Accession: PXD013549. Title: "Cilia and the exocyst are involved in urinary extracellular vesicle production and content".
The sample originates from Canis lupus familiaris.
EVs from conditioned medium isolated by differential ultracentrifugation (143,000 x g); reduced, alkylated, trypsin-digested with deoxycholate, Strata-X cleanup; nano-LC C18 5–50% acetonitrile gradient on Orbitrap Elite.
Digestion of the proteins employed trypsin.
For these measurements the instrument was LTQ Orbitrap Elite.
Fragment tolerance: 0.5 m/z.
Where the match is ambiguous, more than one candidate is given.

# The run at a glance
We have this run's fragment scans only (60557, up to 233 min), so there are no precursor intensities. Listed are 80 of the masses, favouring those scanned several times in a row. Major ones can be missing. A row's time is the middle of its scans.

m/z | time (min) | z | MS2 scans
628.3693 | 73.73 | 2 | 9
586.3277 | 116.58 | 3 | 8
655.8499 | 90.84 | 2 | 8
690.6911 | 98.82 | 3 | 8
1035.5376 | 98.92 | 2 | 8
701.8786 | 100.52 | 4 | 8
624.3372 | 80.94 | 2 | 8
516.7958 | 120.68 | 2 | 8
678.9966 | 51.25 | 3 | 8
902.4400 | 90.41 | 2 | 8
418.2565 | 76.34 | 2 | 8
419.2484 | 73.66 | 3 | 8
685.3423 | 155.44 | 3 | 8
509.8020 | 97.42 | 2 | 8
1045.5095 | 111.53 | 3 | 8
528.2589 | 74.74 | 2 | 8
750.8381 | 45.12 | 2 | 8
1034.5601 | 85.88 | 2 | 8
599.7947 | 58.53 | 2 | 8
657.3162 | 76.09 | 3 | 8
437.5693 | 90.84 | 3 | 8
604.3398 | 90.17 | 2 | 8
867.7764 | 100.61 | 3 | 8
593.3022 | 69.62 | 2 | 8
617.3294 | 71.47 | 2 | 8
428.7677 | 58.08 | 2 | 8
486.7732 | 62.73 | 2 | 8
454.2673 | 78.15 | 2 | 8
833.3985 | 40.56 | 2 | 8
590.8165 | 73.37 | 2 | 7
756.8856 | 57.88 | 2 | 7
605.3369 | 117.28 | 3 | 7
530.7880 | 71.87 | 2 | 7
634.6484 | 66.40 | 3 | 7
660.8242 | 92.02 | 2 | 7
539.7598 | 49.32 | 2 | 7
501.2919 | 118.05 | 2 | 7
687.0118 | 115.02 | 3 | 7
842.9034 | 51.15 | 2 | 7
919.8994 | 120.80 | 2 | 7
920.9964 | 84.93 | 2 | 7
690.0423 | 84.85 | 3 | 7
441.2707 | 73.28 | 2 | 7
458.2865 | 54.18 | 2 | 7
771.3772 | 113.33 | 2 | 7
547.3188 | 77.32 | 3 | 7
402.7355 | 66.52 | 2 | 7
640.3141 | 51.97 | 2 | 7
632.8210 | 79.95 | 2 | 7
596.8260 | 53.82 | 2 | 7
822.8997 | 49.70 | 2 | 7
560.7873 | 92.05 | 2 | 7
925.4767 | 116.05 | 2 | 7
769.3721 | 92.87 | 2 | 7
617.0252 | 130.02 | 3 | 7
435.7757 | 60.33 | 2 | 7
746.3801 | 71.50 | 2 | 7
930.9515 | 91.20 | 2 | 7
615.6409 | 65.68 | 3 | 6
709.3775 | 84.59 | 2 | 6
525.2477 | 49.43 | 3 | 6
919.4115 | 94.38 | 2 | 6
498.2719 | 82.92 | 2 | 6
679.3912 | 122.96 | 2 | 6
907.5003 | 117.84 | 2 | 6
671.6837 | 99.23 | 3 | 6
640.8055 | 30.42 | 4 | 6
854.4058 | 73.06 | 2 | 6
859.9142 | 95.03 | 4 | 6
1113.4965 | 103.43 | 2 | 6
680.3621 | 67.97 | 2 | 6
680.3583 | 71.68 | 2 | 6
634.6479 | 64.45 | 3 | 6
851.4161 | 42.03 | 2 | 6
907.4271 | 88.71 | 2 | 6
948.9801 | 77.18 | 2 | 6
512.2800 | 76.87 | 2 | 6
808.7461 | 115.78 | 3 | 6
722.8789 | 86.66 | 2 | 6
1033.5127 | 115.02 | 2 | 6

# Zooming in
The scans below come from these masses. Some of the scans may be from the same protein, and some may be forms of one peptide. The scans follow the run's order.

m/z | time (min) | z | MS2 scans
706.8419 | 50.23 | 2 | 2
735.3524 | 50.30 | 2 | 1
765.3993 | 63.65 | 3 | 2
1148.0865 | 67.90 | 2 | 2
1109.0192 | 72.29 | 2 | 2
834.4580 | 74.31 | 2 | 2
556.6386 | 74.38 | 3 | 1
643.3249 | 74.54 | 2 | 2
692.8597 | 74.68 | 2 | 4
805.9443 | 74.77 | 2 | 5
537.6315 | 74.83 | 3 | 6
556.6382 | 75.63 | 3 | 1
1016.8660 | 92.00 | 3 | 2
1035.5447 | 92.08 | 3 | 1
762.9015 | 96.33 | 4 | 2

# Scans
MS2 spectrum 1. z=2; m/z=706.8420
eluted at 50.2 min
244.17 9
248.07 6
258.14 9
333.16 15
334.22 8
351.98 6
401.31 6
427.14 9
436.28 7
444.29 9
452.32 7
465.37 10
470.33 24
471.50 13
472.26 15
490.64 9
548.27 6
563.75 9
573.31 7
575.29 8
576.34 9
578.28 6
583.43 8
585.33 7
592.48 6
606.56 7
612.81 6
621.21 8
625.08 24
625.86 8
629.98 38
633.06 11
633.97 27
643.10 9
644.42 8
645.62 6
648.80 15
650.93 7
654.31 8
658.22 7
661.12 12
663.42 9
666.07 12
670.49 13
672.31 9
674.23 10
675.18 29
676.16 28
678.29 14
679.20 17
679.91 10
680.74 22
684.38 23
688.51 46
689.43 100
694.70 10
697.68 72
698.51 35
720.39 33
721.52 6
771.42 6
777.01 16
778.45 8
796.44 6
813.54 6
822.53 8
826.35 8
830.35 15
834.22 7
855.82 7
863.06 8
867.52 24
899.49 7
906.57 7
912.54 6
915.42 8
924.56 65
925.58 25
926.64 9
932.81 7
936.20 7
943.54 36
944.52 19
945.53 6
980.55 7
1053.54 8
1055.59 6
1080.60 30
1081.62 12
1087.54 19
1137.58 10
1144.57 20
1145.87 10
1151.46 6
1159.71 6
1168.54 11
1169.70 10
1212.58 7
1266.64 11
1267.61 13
Sequence: GPNGYGFHLHGEK
Confidence in the match: almost certain
Runners-up: none close
Source protein: Na(+)/H(+) exchange regulatory cofactor NHE-RF (NHERF1, A0A8P0SA85)
Fragment assignments: 333.16 y3 +GEK, 470.33 y4 +H, 583.43 y5 +L, 720.39 y6 +H, 867.52 y7 +F, 924.56 y8 +G, 1087.54 y9 +Y, 1144.57 y10 +G, 629.98 y11(2+) +N, 830.35 b8, 943.54 b9 +L, 1080.60 b10 +H, 1137.58 b11 +G, 1266.64 b12 +E, 633.97 b12(2+), 452.32 y4-18, 906.57 y8-18, 472.26 b5-17, 813.54 b8-17, 697.68 precursor-18(2+), 721.52 y6 M+1, 925.58 y8 M+1, 944.52 b9 M+1, 1081.62 b10 M+1

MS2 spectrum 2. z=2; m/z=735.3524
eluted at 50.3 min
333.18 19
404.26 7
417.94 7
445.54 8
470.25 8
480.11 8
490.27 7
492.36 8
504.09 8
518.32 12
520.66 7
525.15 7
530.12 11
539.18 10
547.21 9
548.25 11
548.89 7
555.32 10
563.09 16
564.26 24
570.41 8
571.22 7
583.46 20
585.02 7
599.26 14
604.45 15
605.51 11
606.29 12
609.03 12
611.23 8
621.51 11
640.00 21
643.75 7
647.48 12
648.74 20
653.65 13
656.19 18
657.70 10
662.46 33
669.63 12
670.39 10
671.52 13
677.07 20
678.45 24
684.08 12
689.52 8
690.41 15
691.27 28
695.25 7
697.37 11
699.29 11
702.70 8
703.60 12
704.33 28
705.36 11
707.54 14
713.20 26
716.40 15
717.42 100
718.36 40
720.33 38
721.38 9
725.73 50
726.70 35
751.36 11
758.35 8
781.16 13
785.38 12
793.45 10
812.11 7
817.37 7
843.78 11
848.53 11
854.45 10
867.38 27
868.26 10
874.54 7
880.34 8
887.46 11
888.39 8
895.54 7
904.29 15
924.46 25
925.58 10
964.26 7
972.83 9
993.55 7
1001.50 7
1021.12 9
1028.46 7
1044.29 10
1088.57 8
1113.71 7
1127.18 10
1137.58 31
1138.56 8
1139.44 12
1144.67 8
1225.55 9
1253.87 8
Relative to scan 1, the neutral mass is about 57.02 Da heavier. The peaks in common include that scan's y3, y4, y5, y6, y7, y8 and y10. Moved by the same mass, divided by the ion's charge: scan 1's b8 to 887.46, b10 to 1137.58, b12(2+) to 662.46.
Sequence: (+57.02)-GPNGYGFHLHGEK
Confidence in the match: more likely than not
Runners-up: none close
Source protein: Na(+)/H(+) exchange regulatory cofactor NHE-RF (NHERF1, A0A8P0SA85), if the peptide is right
Fragment assignments: 333.18 y3 +GEK, 470.25 y4 +H, 583.46 y5 +L, 720.33 y6 +H, 867.38 y7 +F, 924.46 y8 +G, 1144.67 y10 +GY, 678.45 y12(2+) +PN, 887.46 b8, 1137.58 b10 +LH, 662.46 b12(2+) +GE, 518.32 a5, 721.38 y6 M+1, 868.26 y7 M+1, 925.58 y8 M+1, 1138.56 b10 M+1

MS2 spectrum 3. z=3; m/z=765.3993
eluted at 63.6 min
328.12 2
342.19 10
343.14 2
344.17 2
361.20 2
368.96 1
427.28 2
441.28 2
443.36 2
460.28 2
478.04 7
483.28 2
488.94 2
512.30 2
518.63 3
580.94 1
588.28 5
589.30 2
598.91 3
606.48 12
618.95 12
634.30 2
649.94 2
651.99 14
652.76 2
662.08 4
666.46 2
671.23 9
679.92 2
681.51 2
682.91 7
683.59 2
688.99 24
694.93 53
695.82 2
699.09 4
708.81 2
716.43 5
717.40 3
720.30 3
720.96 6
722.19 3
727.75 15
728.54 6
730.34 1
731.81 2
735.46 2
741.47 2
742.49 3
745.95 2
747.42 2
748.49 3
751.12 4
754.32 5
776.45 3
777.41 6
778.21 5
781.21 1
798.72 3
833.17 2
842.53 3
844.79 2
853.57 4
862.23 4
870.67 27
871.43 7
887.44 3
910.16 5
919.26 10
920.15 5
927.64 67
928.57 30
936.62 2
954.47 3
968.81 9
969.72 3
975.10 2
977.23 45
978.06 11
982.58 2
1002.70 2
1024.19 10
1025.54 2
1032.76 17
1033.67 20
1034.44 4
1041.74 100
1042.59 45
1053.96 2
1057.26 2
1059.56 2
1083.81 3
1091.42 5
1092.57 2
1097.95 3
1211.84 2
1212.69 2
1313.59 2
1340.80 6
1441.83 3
Sequence: LVEVNGENVEKETHQQVVSR
Confidence in the match: almost certain
Runners-up: none close
Source protein: Na(+)/H(+) exchange regulatory cofactor NHE-RF (NHERF1, A0A8P0SA85)
Fragment assignments: 460.28 y4, 588.28 y5 +Q, 716.43 y6 +Q, 853.57 y7 +H, 720.30 y12(2+), 777.41 y13(2+) +N, 870.67 y15(2+) +GE, 927.64 y16(2+) +N, 618.95 y16(3+), 977.23 y17(2+) +V, 651.99 y17(3+), 1041.74 y18(2+) +E, 694.93 y18(3+), 727.75 y19(3+) +V, 342.19 b3 +LVE, 441.28 b4 +V, 1441.83 b13, 919.26 y16-17(2+), 968.81 y17-17(2+), 1032.76 y18-18(2+), 606.48 b11(2+) or y10(2+), 671.23 y11(2+) or b12(2+), 589.30 y5 M+1

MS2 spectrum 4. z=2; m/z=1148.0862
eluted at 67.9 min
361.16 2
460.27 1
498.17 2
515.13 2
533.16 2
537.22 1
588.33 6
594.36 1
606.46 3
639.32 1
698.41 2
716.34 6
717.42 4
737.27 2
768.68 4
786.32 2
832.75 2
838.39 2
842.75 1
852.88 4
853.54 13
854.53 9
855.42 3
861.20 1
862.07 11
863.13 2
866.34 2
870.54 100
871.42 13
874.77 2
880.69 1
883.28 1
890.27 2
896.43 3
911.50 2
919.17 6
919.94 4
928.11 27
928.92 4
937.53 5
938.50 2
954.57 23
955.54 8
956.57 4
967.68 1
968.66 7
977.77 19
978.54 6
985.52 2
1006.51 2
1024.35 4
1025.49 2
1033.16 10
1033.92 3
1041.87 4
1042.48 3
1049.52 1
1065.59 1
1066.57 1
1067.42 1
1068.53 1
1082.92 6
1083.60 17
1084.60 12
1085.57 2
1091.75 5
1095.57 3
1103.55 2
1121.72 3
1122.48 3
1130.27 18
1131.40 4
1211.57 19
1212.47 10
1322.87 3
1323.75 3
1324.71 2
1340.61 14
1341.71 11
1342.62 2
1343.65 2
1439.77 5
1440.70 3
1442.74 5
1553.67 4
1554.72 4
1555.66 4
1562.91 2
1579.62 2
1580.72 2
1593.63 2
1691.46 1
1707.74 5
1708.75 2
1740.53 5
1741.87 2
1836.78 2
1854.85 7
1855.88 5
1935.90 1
Compared with scan 3, the neutral mass is about 0.98 Da heavier. Recurring here: scan 3's y5, y6, y7, y15(2+) and y16(2+).
Sequence: LVEVN(+0.98)GENVEKETHQQVVSR
Confidence in the match: about even
Runners-up: LVEVNGEN(+0.98)VEKETHQQVVSR (less likely)
Source protein: Na(+)/H(+) exchange regulatory cofactor NHE-RF (NHERF1, A0A8P0SA85)
Fragment assignments, taking the likeliest candidate: 588.33 y5, 716.34 y6 +Q, 853.54 y7 +H, 954.57 y8 +T, 1083.60 y9 +E, 1211.57 y10 +K, 606.46 y10(2+), 1340.61 y11 +E, 1439.77 y12 +V, 1553.67 y13 +N, 870.54 y15(2+) +GE, 1854.85 y16 +N(+0.98), 928.11 y16(2+), 977.77 y17(2+) +V, 1091.75 y19(2+) +VE, 1442.74 b13, 1579.62 b14 +H, 1707.74 b15 +Q, 698.41 y6-18, 1836.78 y16-18, 1033.16 y18-18(2+), 838.39 b8-18, 717.42 y6 M+1, 854.53 y7 M+1, 1440.70 y12 M+1, 1554.72 y13 M+1, 1580.72 b14 M+1, 1708.75 b15 M+1, 1855.88 y16 M+1

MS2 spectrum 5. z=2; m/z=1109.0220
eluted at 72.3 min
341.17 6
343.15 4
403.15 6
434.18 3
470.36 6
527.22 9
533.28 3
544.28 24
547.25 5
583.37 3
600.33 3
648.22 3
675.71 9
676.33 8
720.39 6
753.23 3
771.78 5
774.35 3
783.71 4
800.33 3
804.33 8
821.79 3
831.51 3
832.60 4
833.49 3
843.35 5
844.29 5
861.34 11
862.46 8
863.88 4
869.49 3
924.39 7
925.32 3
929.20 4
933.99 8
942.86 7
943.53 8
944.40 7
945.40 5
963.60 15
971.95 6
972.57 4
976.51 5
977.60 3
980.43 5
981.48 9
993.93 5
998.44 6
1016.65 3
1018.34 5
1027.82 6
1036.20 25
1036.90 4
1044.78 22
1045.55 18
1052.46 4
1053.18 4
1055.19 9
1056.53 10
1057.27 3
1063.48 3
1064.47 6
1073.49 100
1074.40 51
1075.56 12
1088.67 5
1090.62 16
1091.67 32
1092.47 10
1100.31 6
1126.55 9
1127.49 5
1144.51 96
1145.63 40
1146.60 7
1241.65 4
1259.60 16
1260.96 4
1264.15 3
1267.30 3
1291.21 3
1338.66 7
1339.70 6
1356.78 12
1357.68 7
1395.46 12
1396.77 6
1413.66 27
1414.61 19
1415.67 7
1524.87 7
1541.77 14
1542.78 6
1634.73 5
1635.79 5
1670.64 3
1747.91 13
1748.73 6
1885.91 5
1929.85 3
Against scan 1, this peptide measures about 804.36 Da heavier. The peaks in common include that scan's y4, y5, y6, y8 and y10. Moved by the same mass, divided by the ion's charge: that scan's b8 to 1634.73 (b14 here), b9 to 1747.91 (b15 here), b12(2+) to 1036.20 (b18(2+) here).
Sequence: LC(+57.02)C(+57.02)LEKGPN(+0.98)GYGFHLHGEK
Confidence in the match: almost certain
Runners-up: none close
Source protein: Na(+)/H(+) exchange regulatory cofactor NHE-RF (NHERF1, A0A8P0SA85)
Fragment assignments: 470.36 y4, 583.37 y5 +L, 720.39 y6 +H, 924.39 y8 +GF, 544.28 y9(2+) +Y, 1144.51 y10 +G, 1259.60 y11 +N(+0.98), 1356.78 y12 +P, 1413.66 y13 +G, 1541.77 y14 +K, 972.57 y17(2+) +C(+57.02)LE, 1052.46 y18(2+) +C(+57.02), 434.18 b3 +LC(+57.02)C(+57.02), 547.25 b4 +L, 676.33 b5 +E, 804.33 b6 +K, 861.34 b7 +G, 1073.49 b9 +PN(+0.98), 675.71 b12(2+) +GYG, 1634.73 b14 +FH, 1747.91 b15 +L, 1036.20 b18(2+) +HGE, 1126.55 y10-18, 1241.65 y11-18, 1338.66 y12-18, 963.60 y17-18(2+), 843.35 b7-18, 844.29 b7-17, 1056.53 b9-17, 933.99 b16-18(2+), 648.22 a5, 862.46 b7 M+1, 925.32 y8 M+1, 1074.40 b9 M+1, 1145.63 y10 M+1, 1357.68 y12 M+1, 1414.61 y13 M+1, 1542.78 y14 M+1, 1635.79 b14 M+1, 1748.73 b15 M+1

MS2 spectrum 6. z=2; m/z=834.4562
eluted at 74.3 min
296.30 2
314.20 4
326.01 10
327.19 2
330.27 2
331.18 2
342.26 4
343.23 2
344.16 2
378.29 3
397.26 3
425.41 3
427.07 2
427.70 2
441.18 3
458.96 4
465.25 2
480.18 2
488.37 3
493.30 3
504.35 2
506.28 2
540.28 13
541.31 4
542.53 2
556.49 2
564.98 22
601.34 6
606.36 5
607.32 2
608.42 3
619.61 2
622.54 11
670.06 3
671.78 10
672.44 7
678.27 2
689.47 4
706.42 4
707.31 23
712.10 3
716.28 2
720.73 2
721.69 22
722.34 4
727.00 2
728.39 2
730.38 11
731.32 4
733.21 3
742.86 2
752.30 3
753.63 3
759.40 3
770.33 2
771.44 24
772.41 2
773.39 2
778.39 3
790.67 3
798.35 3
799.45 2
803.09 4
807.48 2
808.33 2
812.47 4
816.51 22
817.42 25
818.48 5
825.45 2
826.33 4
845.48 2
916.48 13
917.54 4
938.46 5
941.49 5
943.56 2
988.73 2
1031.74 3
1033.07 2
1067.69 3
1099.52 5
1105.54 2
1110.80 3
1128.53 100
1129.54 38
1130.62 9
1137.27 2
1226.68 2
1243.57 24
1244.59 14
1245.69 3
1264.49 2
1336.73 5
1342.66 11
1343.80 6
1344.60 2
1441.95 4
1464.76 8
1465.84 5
Sequence: no confident match

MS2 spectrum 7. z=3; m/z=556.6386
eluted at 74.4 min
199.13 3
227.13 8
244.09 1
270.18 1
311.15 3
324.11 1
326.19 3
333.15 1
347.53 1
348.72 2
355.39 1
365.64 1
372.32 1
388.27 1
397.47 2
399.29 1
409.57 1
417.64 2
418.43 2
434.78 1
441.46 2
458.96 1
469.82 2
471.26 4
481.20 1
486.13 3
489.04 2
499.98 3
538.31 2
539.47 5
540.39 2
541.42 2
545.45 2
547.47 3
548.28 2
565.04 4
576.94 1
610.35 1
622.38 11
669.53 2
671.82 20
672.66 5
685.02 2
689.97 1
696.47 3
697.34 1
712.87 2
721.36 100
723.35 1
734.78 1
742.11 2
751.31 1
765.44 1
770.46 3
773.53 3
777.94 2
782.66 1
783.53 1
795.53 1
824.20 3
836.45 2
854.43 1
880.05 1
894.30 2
Sequence: LLVVDPDADE(+57.02)RLQK
Confidence in the match: about even
Runners-up: LLVVDPDAD(+57.02)ERLQK (less likely)
Source protein: Na(+)/H(+) exchange regulatory cofactor NHE-RF (NHERF1, A0A8P0SA85), if the peptide is right
Fragment assignments, taking the likeliest candidate: 565.04 y9(2+), 622.38 y10(2+) +D, 671.82 y11(2+) +V, 721.36 y12(2+) +V, 777.94 y13(2+) +L, 227.13 b2 +LL, 326.19 b3 +V, 199.13 a2

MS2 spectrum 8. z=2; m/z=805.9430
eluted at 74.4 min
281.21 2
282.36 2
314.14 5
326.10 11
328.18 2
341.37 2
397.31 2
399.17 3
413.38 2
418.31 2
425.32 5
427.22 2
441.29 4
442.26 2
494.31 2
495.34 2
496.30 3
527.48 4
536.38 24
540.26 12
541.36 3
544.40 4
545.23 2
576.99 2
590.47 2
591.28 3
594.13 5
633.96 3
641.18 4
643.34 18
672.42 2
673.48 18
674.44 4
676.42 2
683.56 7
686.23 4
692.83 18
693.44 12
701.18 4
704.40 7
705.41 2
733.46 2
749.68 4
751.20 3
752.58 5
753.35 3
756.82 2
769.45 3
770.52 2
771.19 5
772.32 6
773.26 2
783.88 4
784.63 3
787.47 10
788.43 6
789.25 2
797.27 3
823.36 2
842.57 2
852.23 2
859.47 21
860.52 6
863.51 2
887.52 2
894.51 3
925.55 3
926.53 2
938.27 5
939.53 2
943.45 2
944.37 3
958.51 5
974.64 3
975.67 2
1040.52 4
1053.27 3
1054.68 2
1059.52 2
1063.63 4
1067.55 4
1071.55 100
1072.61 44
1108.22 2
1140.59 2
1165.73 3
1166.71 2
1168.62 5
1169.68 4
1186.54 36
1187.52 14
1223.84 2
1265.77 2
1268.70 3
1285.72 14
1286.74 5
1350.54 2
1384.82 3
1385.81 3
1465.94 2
Sequence: LLVVDPDADERLQK
Confidence in the match: almost certain
Runners-up: none close
Source protein: Na(+)/H(+) exchange regulatory cofactor NHE-RF (NHERF1, A0A8P0SA85)
Fragment assignments: 544.40 y4, 673.48 y5 +E, 859.47 y7 +AD, 1071.55 y9 +PD, 536.38 y9(2+), 1186.54 y10 +D, 1285.72 y11 +V, 643.34 y11(2+), 1384.82 y12 +V, 692.83 y12(2+), 326.10 b3 +LLV, 425.32 b4 +V, 540.26 b5 +D, 752.58 b7 +PD, 1067.55 b10 +ADE, 1168.62 y10-18, 1268.70 y11-17, 397.31 a4, 541.36 b5 M+1, 674.44 y5 M+1, 860.52 y7 M+1, 1072.61 y9 M+1, 1187.52 y10 M+1, 1286.74 y11 M+1, 1385.81 y12 M+1

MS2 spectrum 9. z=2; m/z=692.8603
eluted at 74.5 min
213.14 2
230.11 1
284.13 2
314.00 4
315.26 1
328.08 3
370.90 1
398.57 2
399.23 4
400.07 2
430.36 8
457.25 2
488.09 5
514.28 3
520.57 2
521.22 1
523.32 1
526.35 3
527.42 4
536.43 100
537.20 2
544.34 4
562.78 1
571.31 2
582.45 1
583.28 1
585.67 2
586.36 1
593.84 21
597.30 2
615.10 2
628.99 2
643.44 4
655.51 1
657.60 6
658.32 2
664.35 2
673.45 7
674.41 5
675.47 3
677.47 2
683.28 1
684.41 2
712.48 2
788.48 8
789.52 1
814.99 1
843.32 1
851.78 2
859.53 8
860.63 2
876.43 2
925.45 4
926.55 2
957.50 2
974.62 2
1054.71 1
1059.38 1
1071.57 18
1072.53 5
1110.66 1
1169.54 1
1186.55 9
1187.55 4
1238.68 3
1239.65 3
Relative to scan 8, this peptide measures about 226.17 Da lighter. The peaks in common include scan 8's y4, y5, y7, y9, y9(2+), y10 and y11(2+).
Sequence: VVDPDADERLQK
Confidence in the match: almost certain
Runners-up: none close
Source protein: Na(+)/H(+) exchange regulatory cofactor NHE-RF (NHERF1, A0A8P0SA85)
Fragment assignments: 544.34 y4, 673.45 y5 +E, 788.48 y6 +D, 859.53 y7 +A, 430.36 y7(2+), 974.62 y8 +D, 1071.57 y9 +P, 536.43 y9(2+), 1186.55 y10 +D, 593.84 y10(2+), 643.44 y11(2+) +V, 712.48 b7, 1238.68 b11, 789.52 y6 M+1, 860.63 y7 M+1, 1072.53 y9 M+1, 1187.55 y10 M+1, 1239.65 b11 M+1

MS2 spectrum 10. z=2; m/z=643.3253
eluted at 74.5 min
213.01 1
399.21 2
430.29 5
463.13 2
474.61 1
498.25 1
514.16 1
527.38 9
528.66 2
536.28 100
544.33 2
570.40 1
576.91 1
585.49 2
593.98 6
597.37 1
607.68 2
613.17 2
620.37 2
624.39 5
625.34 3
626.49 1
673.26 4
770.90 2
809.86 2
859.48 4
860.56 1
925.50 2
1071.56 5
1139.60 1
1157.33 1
Against scan 9, this peptide measures about 99.07 Da lighter. Recurring here: scan 9's y4, y5, y7, y7(2+), y9, y9(2+) and y10(2+).
Sequence: VDPDADERLQK
Confidence in the match: almost certain
Runners-up: none close
Source protein: Na(+)/H(+) exchange regulatory cofactor NHE-RF (NHERF1, A0A8P0SA85)
Fragment assignments: 544.33 y4, 673.26 y5 +E, 859.48 y7 +AD, 430.29 y7(2+), 1071.56 y9 +PD, 536.28 y9(2+), 593.98 y10(2+) +D, 498.25 b5, 399.21 a4, 527.38 y4-17 or y9-18(2+), 860.56 y7 M+1

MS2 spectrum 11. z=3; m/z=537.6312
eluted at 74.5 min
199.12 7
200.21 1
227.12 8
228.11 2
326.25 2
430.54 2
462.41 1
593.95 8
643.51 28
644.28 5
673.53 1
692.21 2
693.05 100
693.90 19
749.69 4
The same neutral mass as scan 8, in a different charge state and at about the same time. Shared peaks include that scan's b3, y11(2+) and y12(2+).
Sequence: LLVVDPDADERLQK
Confidence in the match: highly likely
Runners-up: none close
Source protein: Na(+)/H(+) exchange regulatory cofactor NHE-RF (NHERF1, A0A8P0SA85)
Fragment assignments: 593.95 y10(2+), 643.51 y11(2+) +V, 693.05 y12(2+) +V, 749.69 y13(2+) +L, 227.12 b2 +LL, 326.25 b3 +V, 199.12 a2

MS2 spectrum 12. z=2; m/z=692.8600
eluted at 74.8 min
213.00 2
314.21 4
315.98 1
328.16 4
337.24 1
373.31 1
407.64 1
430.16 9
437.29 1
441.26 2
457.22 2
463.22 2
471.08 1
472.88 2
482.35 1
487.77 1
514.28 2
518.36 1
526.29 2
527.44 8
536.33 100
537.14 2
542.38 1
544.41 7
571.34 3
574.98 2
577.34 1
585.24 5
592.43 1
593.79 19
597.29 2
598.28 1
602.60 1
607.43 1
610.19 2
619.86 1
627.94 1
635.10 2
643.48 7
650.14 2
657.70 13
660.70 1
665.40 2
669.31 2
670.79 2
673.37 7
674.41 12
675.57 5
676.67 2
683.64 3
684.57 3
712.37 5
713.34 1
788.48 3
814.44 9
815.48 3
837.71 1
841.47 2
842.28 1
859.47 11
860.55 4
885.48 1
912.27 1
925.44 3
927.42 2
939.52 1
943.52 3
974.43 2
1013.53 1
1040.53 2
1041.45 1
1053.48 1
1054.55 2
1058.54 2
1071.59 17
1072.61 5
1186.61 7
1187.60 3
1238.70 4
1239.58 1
The same precursor as scan 9 and at about the same time. Shared peaks include that scan's y6, y7, y7(2+), y9, y9(2+), y10, y10(2+) and y11(2+).
Sequence: VVDPDADERLQK
Confidence in the match: almost certain
Runners-up: none close
Source protein: Na(+)/H(+) exchange regulatory cofactor NHE-RF (NHERF1, A0A8P0SA85)
Fragment assignments: 544.41 y4, 673.37 y5 +E, 788.48 y6 +D, 859.47 y7 +A, 430.16 y7(2+), 1071.59 y9 +PD, 536.33 y9(2+), 1186.61 y10 +D, 593.79 y10(2+), 643.48 y11(2+) +V, 314.21 b3 +VVD, 526.29 b5 +PD, 712.37 b7 +AD, 1238.70 b11, 713.34 b7 M+1, 860.55 y7 M+1, 1072.61 y9 M+1, 1187.60 y10 M+1, 1239.58 b11 M+1

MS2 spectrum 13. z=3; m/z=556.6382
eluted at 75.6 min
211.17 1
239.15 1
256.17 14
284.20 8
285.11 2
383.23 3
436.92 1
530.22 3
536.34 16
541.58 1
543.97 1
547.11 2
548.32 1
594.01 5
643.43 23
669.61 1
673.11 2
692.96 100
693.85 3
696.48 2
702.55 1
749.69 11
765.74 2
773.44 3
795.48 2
Relative to scan 11, this peptide measures about 57.02 Da heavier. The peaks in common include that scan's y10(2+), y11(2+), y12(2+) and y13(2+). Shifted by that mass: that scan's b2 to 284.20, b3 to 383.23.
Sequence: (+57.02)-LLVVDPDADERLQK
Confidence in the match: more likely than not
Runners-up: none close
Source protein: Na(+)/H(+) exchange regulatory cofactor NHE-RF (NHERF1, A0A8P0SA85), if the peptide is right
Fragment assignments: 536.34 y9(2+), 594.01 y10(2+) +D, 643.43 y11(2+) +V, 692.96 y12(2+) +V, 749.69 y13(2+) +L, 284.20 b2 +(+57.02)-LL, 383.23 b3 +V, 256.17 a2

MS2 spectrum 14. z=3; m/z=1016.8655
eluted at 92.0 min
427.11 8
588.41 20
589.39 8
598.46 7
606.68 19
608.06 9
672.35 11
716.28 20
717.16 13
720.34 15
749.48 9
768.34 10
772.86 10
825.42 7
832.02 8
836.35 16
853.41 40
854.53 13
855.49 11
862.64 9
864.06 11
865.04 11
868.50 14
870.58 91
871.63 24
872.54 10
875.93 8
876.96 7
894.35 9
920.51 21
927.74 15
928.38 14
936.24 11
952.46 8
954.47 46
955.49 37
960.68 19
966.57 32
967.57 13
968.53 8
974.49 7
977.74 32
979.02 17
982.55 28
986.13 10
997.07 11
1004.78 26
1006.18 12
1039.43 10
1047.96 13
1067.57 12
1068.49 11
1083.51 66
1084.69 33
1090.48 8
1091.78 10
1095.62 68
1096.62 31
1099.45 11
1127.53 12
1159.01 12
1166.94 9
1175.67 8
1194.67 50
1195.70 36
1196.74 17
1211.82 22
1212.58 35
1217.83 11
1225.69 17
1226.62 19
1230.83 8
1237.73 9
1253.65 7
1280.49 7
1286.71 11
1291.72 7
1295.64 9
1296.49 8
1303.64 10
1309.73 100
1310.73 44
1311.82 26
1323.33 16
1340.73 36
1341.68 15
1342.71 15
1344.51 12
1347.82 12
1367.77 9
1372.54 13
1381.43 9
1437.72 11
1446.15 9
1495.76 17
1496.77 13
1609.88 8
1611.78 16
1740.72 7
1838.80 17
Against scan 3, the neutral mass is about 754.40 Da heavier. Shared peaks include that scan's y5, y6, y7, y12(2+) and y15(2+).
Sequence: AGLLAGDRLVEVN(+0.98)GENVEKETHQQVVSR
Confidence in the match: almost certain
Runners-up: none close
Source protein: Na(+)/H(+) exchange regulatory cofactor NHE-RF (NHERF1, A0A8P0SA85)
Fragment assignments: 588.41 y5, 716.28 y6 +Q, 853.41 y7 +H, 427.11 y7(2+), 954.47 y8 +T, 1083.51 y9 +E, 1340.73 y11 +EK, 720.34 y12(2+) +V, 870.58 y15(2+) +GEN, 977.74 y17(2+) +VN(+0.98), 1091.78 y19(2+) +VE, 1226.62 y21(2+) +RL, 1347.82 y24(2+) +AGD, 598.46 b7, 966.57 b10 +RLV, 1095.62 b11 +E, 1194.67 b12 +V, 1309.73 b13 +N(+0.98), 1495.76 b15 +GE, 1609.88 b16 +N, 1047.96 b20(2+), 1166.94 b22(2+) +TH, 1295.64 b24(2+) +QQ, 864.06 b24(3+), 1437.72 b27(2+) +VVS, 1291.72 b13-18, 1067.57 a11, 589.39 y5 M+1, 854.53 y7 M+1, 967.57 b10 M+1, 1084.69 y9 M+1, 1096.62 b11 M+1, 1195.70 b12 M+1, 1310.73 b13 M+1, 1341.68 y11 M+1, 1496.77 b15 M+1

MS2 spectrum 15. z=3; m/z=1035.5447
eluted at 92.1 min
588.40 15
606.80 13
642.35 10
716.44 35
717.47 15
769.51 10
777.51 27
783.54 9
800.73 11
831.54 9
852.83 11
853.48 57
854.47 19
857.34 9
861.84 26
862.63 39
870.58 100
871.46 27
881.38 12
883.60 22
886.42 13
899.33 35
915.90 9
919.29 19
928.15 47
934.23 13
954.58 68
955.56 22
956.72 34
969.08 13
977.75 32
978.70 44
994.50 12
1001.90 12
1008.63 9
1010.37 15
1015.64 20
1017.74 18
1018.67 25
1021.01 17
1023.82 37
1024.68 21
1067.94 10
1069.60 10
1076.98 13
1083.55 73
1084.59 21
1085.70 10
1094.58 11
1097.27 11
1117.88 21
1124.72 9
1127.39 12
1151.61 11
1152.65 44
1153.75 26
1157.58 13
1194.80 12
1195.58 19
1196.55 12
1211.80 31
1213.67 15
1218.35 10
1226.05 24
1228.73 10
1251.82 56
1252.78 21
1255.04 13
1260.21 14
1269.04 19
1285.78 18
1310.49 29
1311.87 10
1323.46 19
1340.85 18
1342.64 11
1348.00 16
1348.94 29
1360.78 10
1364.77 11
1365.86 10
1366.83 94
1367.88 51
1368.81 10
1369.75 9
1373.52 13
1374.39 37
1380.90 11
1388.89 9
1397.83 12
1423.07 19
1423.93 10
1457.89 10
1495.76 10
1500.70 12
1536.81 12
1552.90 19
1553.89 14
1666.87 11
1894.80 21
Sequence: (+57.02)-AGLLAGDRLVEVNGENVEKETHQQVVSR
Confidence in the match: less likely
Runners-up: AGLLAGD(+57.02)RLVEVNGENVEKETHQQVVSR (less likely)
Source protein: Na(+)/H(+) exchange regulatory cofactor NHE-RF (NHERF1, A0A8P0SA85), if the peptide is right
Fragment assignments, taking the likeliest candidate: 588.40 y5, 716.44 y6 +Q, 853.48 y7 +H, 954.58 y8 +T, 1083.55 y9 +E, 1211.80 y10 +K, 1340.85 y11 +E, 1553.89 y13 +NV, 777.51 y13(2+), 870.58 y15(2+) +GE, 1311.87 y23(2+), 1152.65 b11, 1251.82 b12 +V, 1323.46 b24(2+), 1536.81 y13-17, 783.54 a8, 1124.72 a11, 717.47 y6 M+1, 854.47 y7 M+1, 955.56 y8 M+1, 1084.59 y9 M+1, 1153.75 b11 M+1, 1252.78 b12 M+1

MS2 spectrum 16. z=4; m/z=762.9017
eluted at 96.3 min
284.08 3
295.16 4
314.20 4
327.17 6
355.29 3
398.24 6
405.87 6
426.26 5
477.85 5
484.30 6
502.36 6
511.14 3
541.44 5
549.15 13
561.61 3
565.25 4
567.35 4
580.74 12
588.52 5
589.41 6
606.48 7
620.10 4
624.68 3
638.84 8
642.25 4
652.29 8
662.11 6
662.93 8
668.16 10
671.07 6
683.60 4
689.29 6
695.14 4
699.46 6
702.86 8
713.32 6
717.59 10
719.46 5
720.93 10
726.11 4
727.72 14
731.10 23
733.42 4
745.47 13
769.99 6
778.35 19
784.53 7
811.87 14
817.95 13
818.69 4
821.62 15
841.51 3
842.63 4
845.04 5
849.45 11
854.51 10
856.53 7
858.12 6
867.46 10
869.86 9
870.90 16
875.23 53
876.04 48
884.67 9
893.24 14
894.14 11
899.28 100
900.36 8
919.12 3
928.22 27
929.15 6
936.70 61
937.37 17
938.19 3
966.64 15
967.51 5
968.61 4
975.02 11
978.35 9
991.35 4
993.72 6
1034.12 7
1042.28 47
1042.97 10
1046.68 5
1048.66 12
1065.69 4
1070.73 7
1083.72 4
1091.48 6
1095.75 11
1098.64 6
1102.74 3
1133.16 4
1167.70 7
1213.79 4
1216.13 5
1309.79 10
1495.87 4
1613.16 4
Sequence: AGLLAGDRLVEVN(+0.98)GENVEKETHQQVVSR
Confidence in the match: less likely
Runners-up: AGLLAGDRLVEVNGEN(+0.98)VEKETHQQVVSR (less likely); AGLLAGDRLVEVNGENVEKETHQQ(+0.98)VVSR (less likely); AGLLAGDRLVEVNGENVEKETHQ(+0.98)QVVSR (less likely)
Source protein: Na(+)/H(+) exchange regulatory cofactor NHE-RF (NHERF1, A0A8P0SA85), if the peptide is right
Fragment assignments, taking the likeliest candidate: 588.52 y5, 1083.72 y9, 870.90 y15(2+), 580.74 y15(3+), 928.22 y16(2+) +N(+0.98), 1042.28 y18(2+) +EV, 817.95 y21(3+) +RLV, 875.23 y23(3+) +GD, 899.28 y24(3+) +A, 936.70 y25(3+) +L, 355.29 b4, 426.26 b5 +A, 867.46 b9, 966.64 b10 +V, 1095.75 b11 +E, 1309.79 b13 +VN(+0.98), 1495.87 b15 +GE, 1098.64 b21(2+), 1065.69 y9-18, 849.45 b9-18, 967.51 b10 M+1

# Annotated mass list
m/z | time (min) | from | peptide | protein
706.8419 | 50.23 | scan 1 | GPNGYGFHLHGEK | NHERF1
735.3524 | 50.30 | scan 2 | (+57.02)-GPNGYGFHLHGEK (uncertain) | NHERF1, if the peptide is right
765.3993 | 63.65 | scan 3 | LVEVNGENVEKETHQQVVSR | NHERF1
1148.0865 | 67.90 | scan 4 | LVEVN(+0.98)GENVEKETHQQVVSR (site uncertain) | NHERF1
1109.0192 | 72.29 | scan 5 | LC(+57.02)C(+57.02)LEKGPN(+0.98)GYGFHLHGEK | NHERF1
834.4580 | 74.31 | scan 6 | no label | -
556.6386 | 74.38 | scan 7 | LLVVDPDADE(+57.02)RLQK (uncertain) | NHERF1, if the peptide is right
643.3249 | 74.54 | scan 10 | VDPDADERLQK | NHERF1
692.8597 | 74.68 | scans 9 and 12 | VVDPDADERLQK | NHERF1
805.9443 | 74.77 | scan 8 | LLVVDPDADERLQK | NHERF1
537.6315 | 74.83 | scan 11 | LLVVDPDADERLQK | NHERF1
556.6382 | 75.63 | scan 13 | (+57.02)-LLVVDPDADERLQK (uncertain) | NHERF1, if the peptide is right
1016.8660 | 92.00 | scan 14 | AGLLAGDRLVEVN(+0.98)GENVEKETHQQVVSR | NHERF1
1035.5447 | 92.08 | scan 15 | (+57.02)-AGLLAGDRLVEVNGENVEKETHQQVVSR (only a guess) | NHERF1, if the peptide is right
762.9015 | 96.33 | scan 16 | AGLLAGDRLVEVN(+0.98)GENVEKETHQQVVSR (only a guess) | NHERF1, if the peptide is right

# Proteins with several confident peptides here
- Scans 1, 3, 4, 5, 8, 9, 10, 11, 12 and 14: 7 peptides of Na(+)/H(+) exchange regulatory cofactor NHE-RF (NHERF1, A0A8P0SA85). These scans cover residues 14-32, 51-78 and 88-101 of its 366 residues. Scans 2, 7, 13, 15 and 16 may belong here too.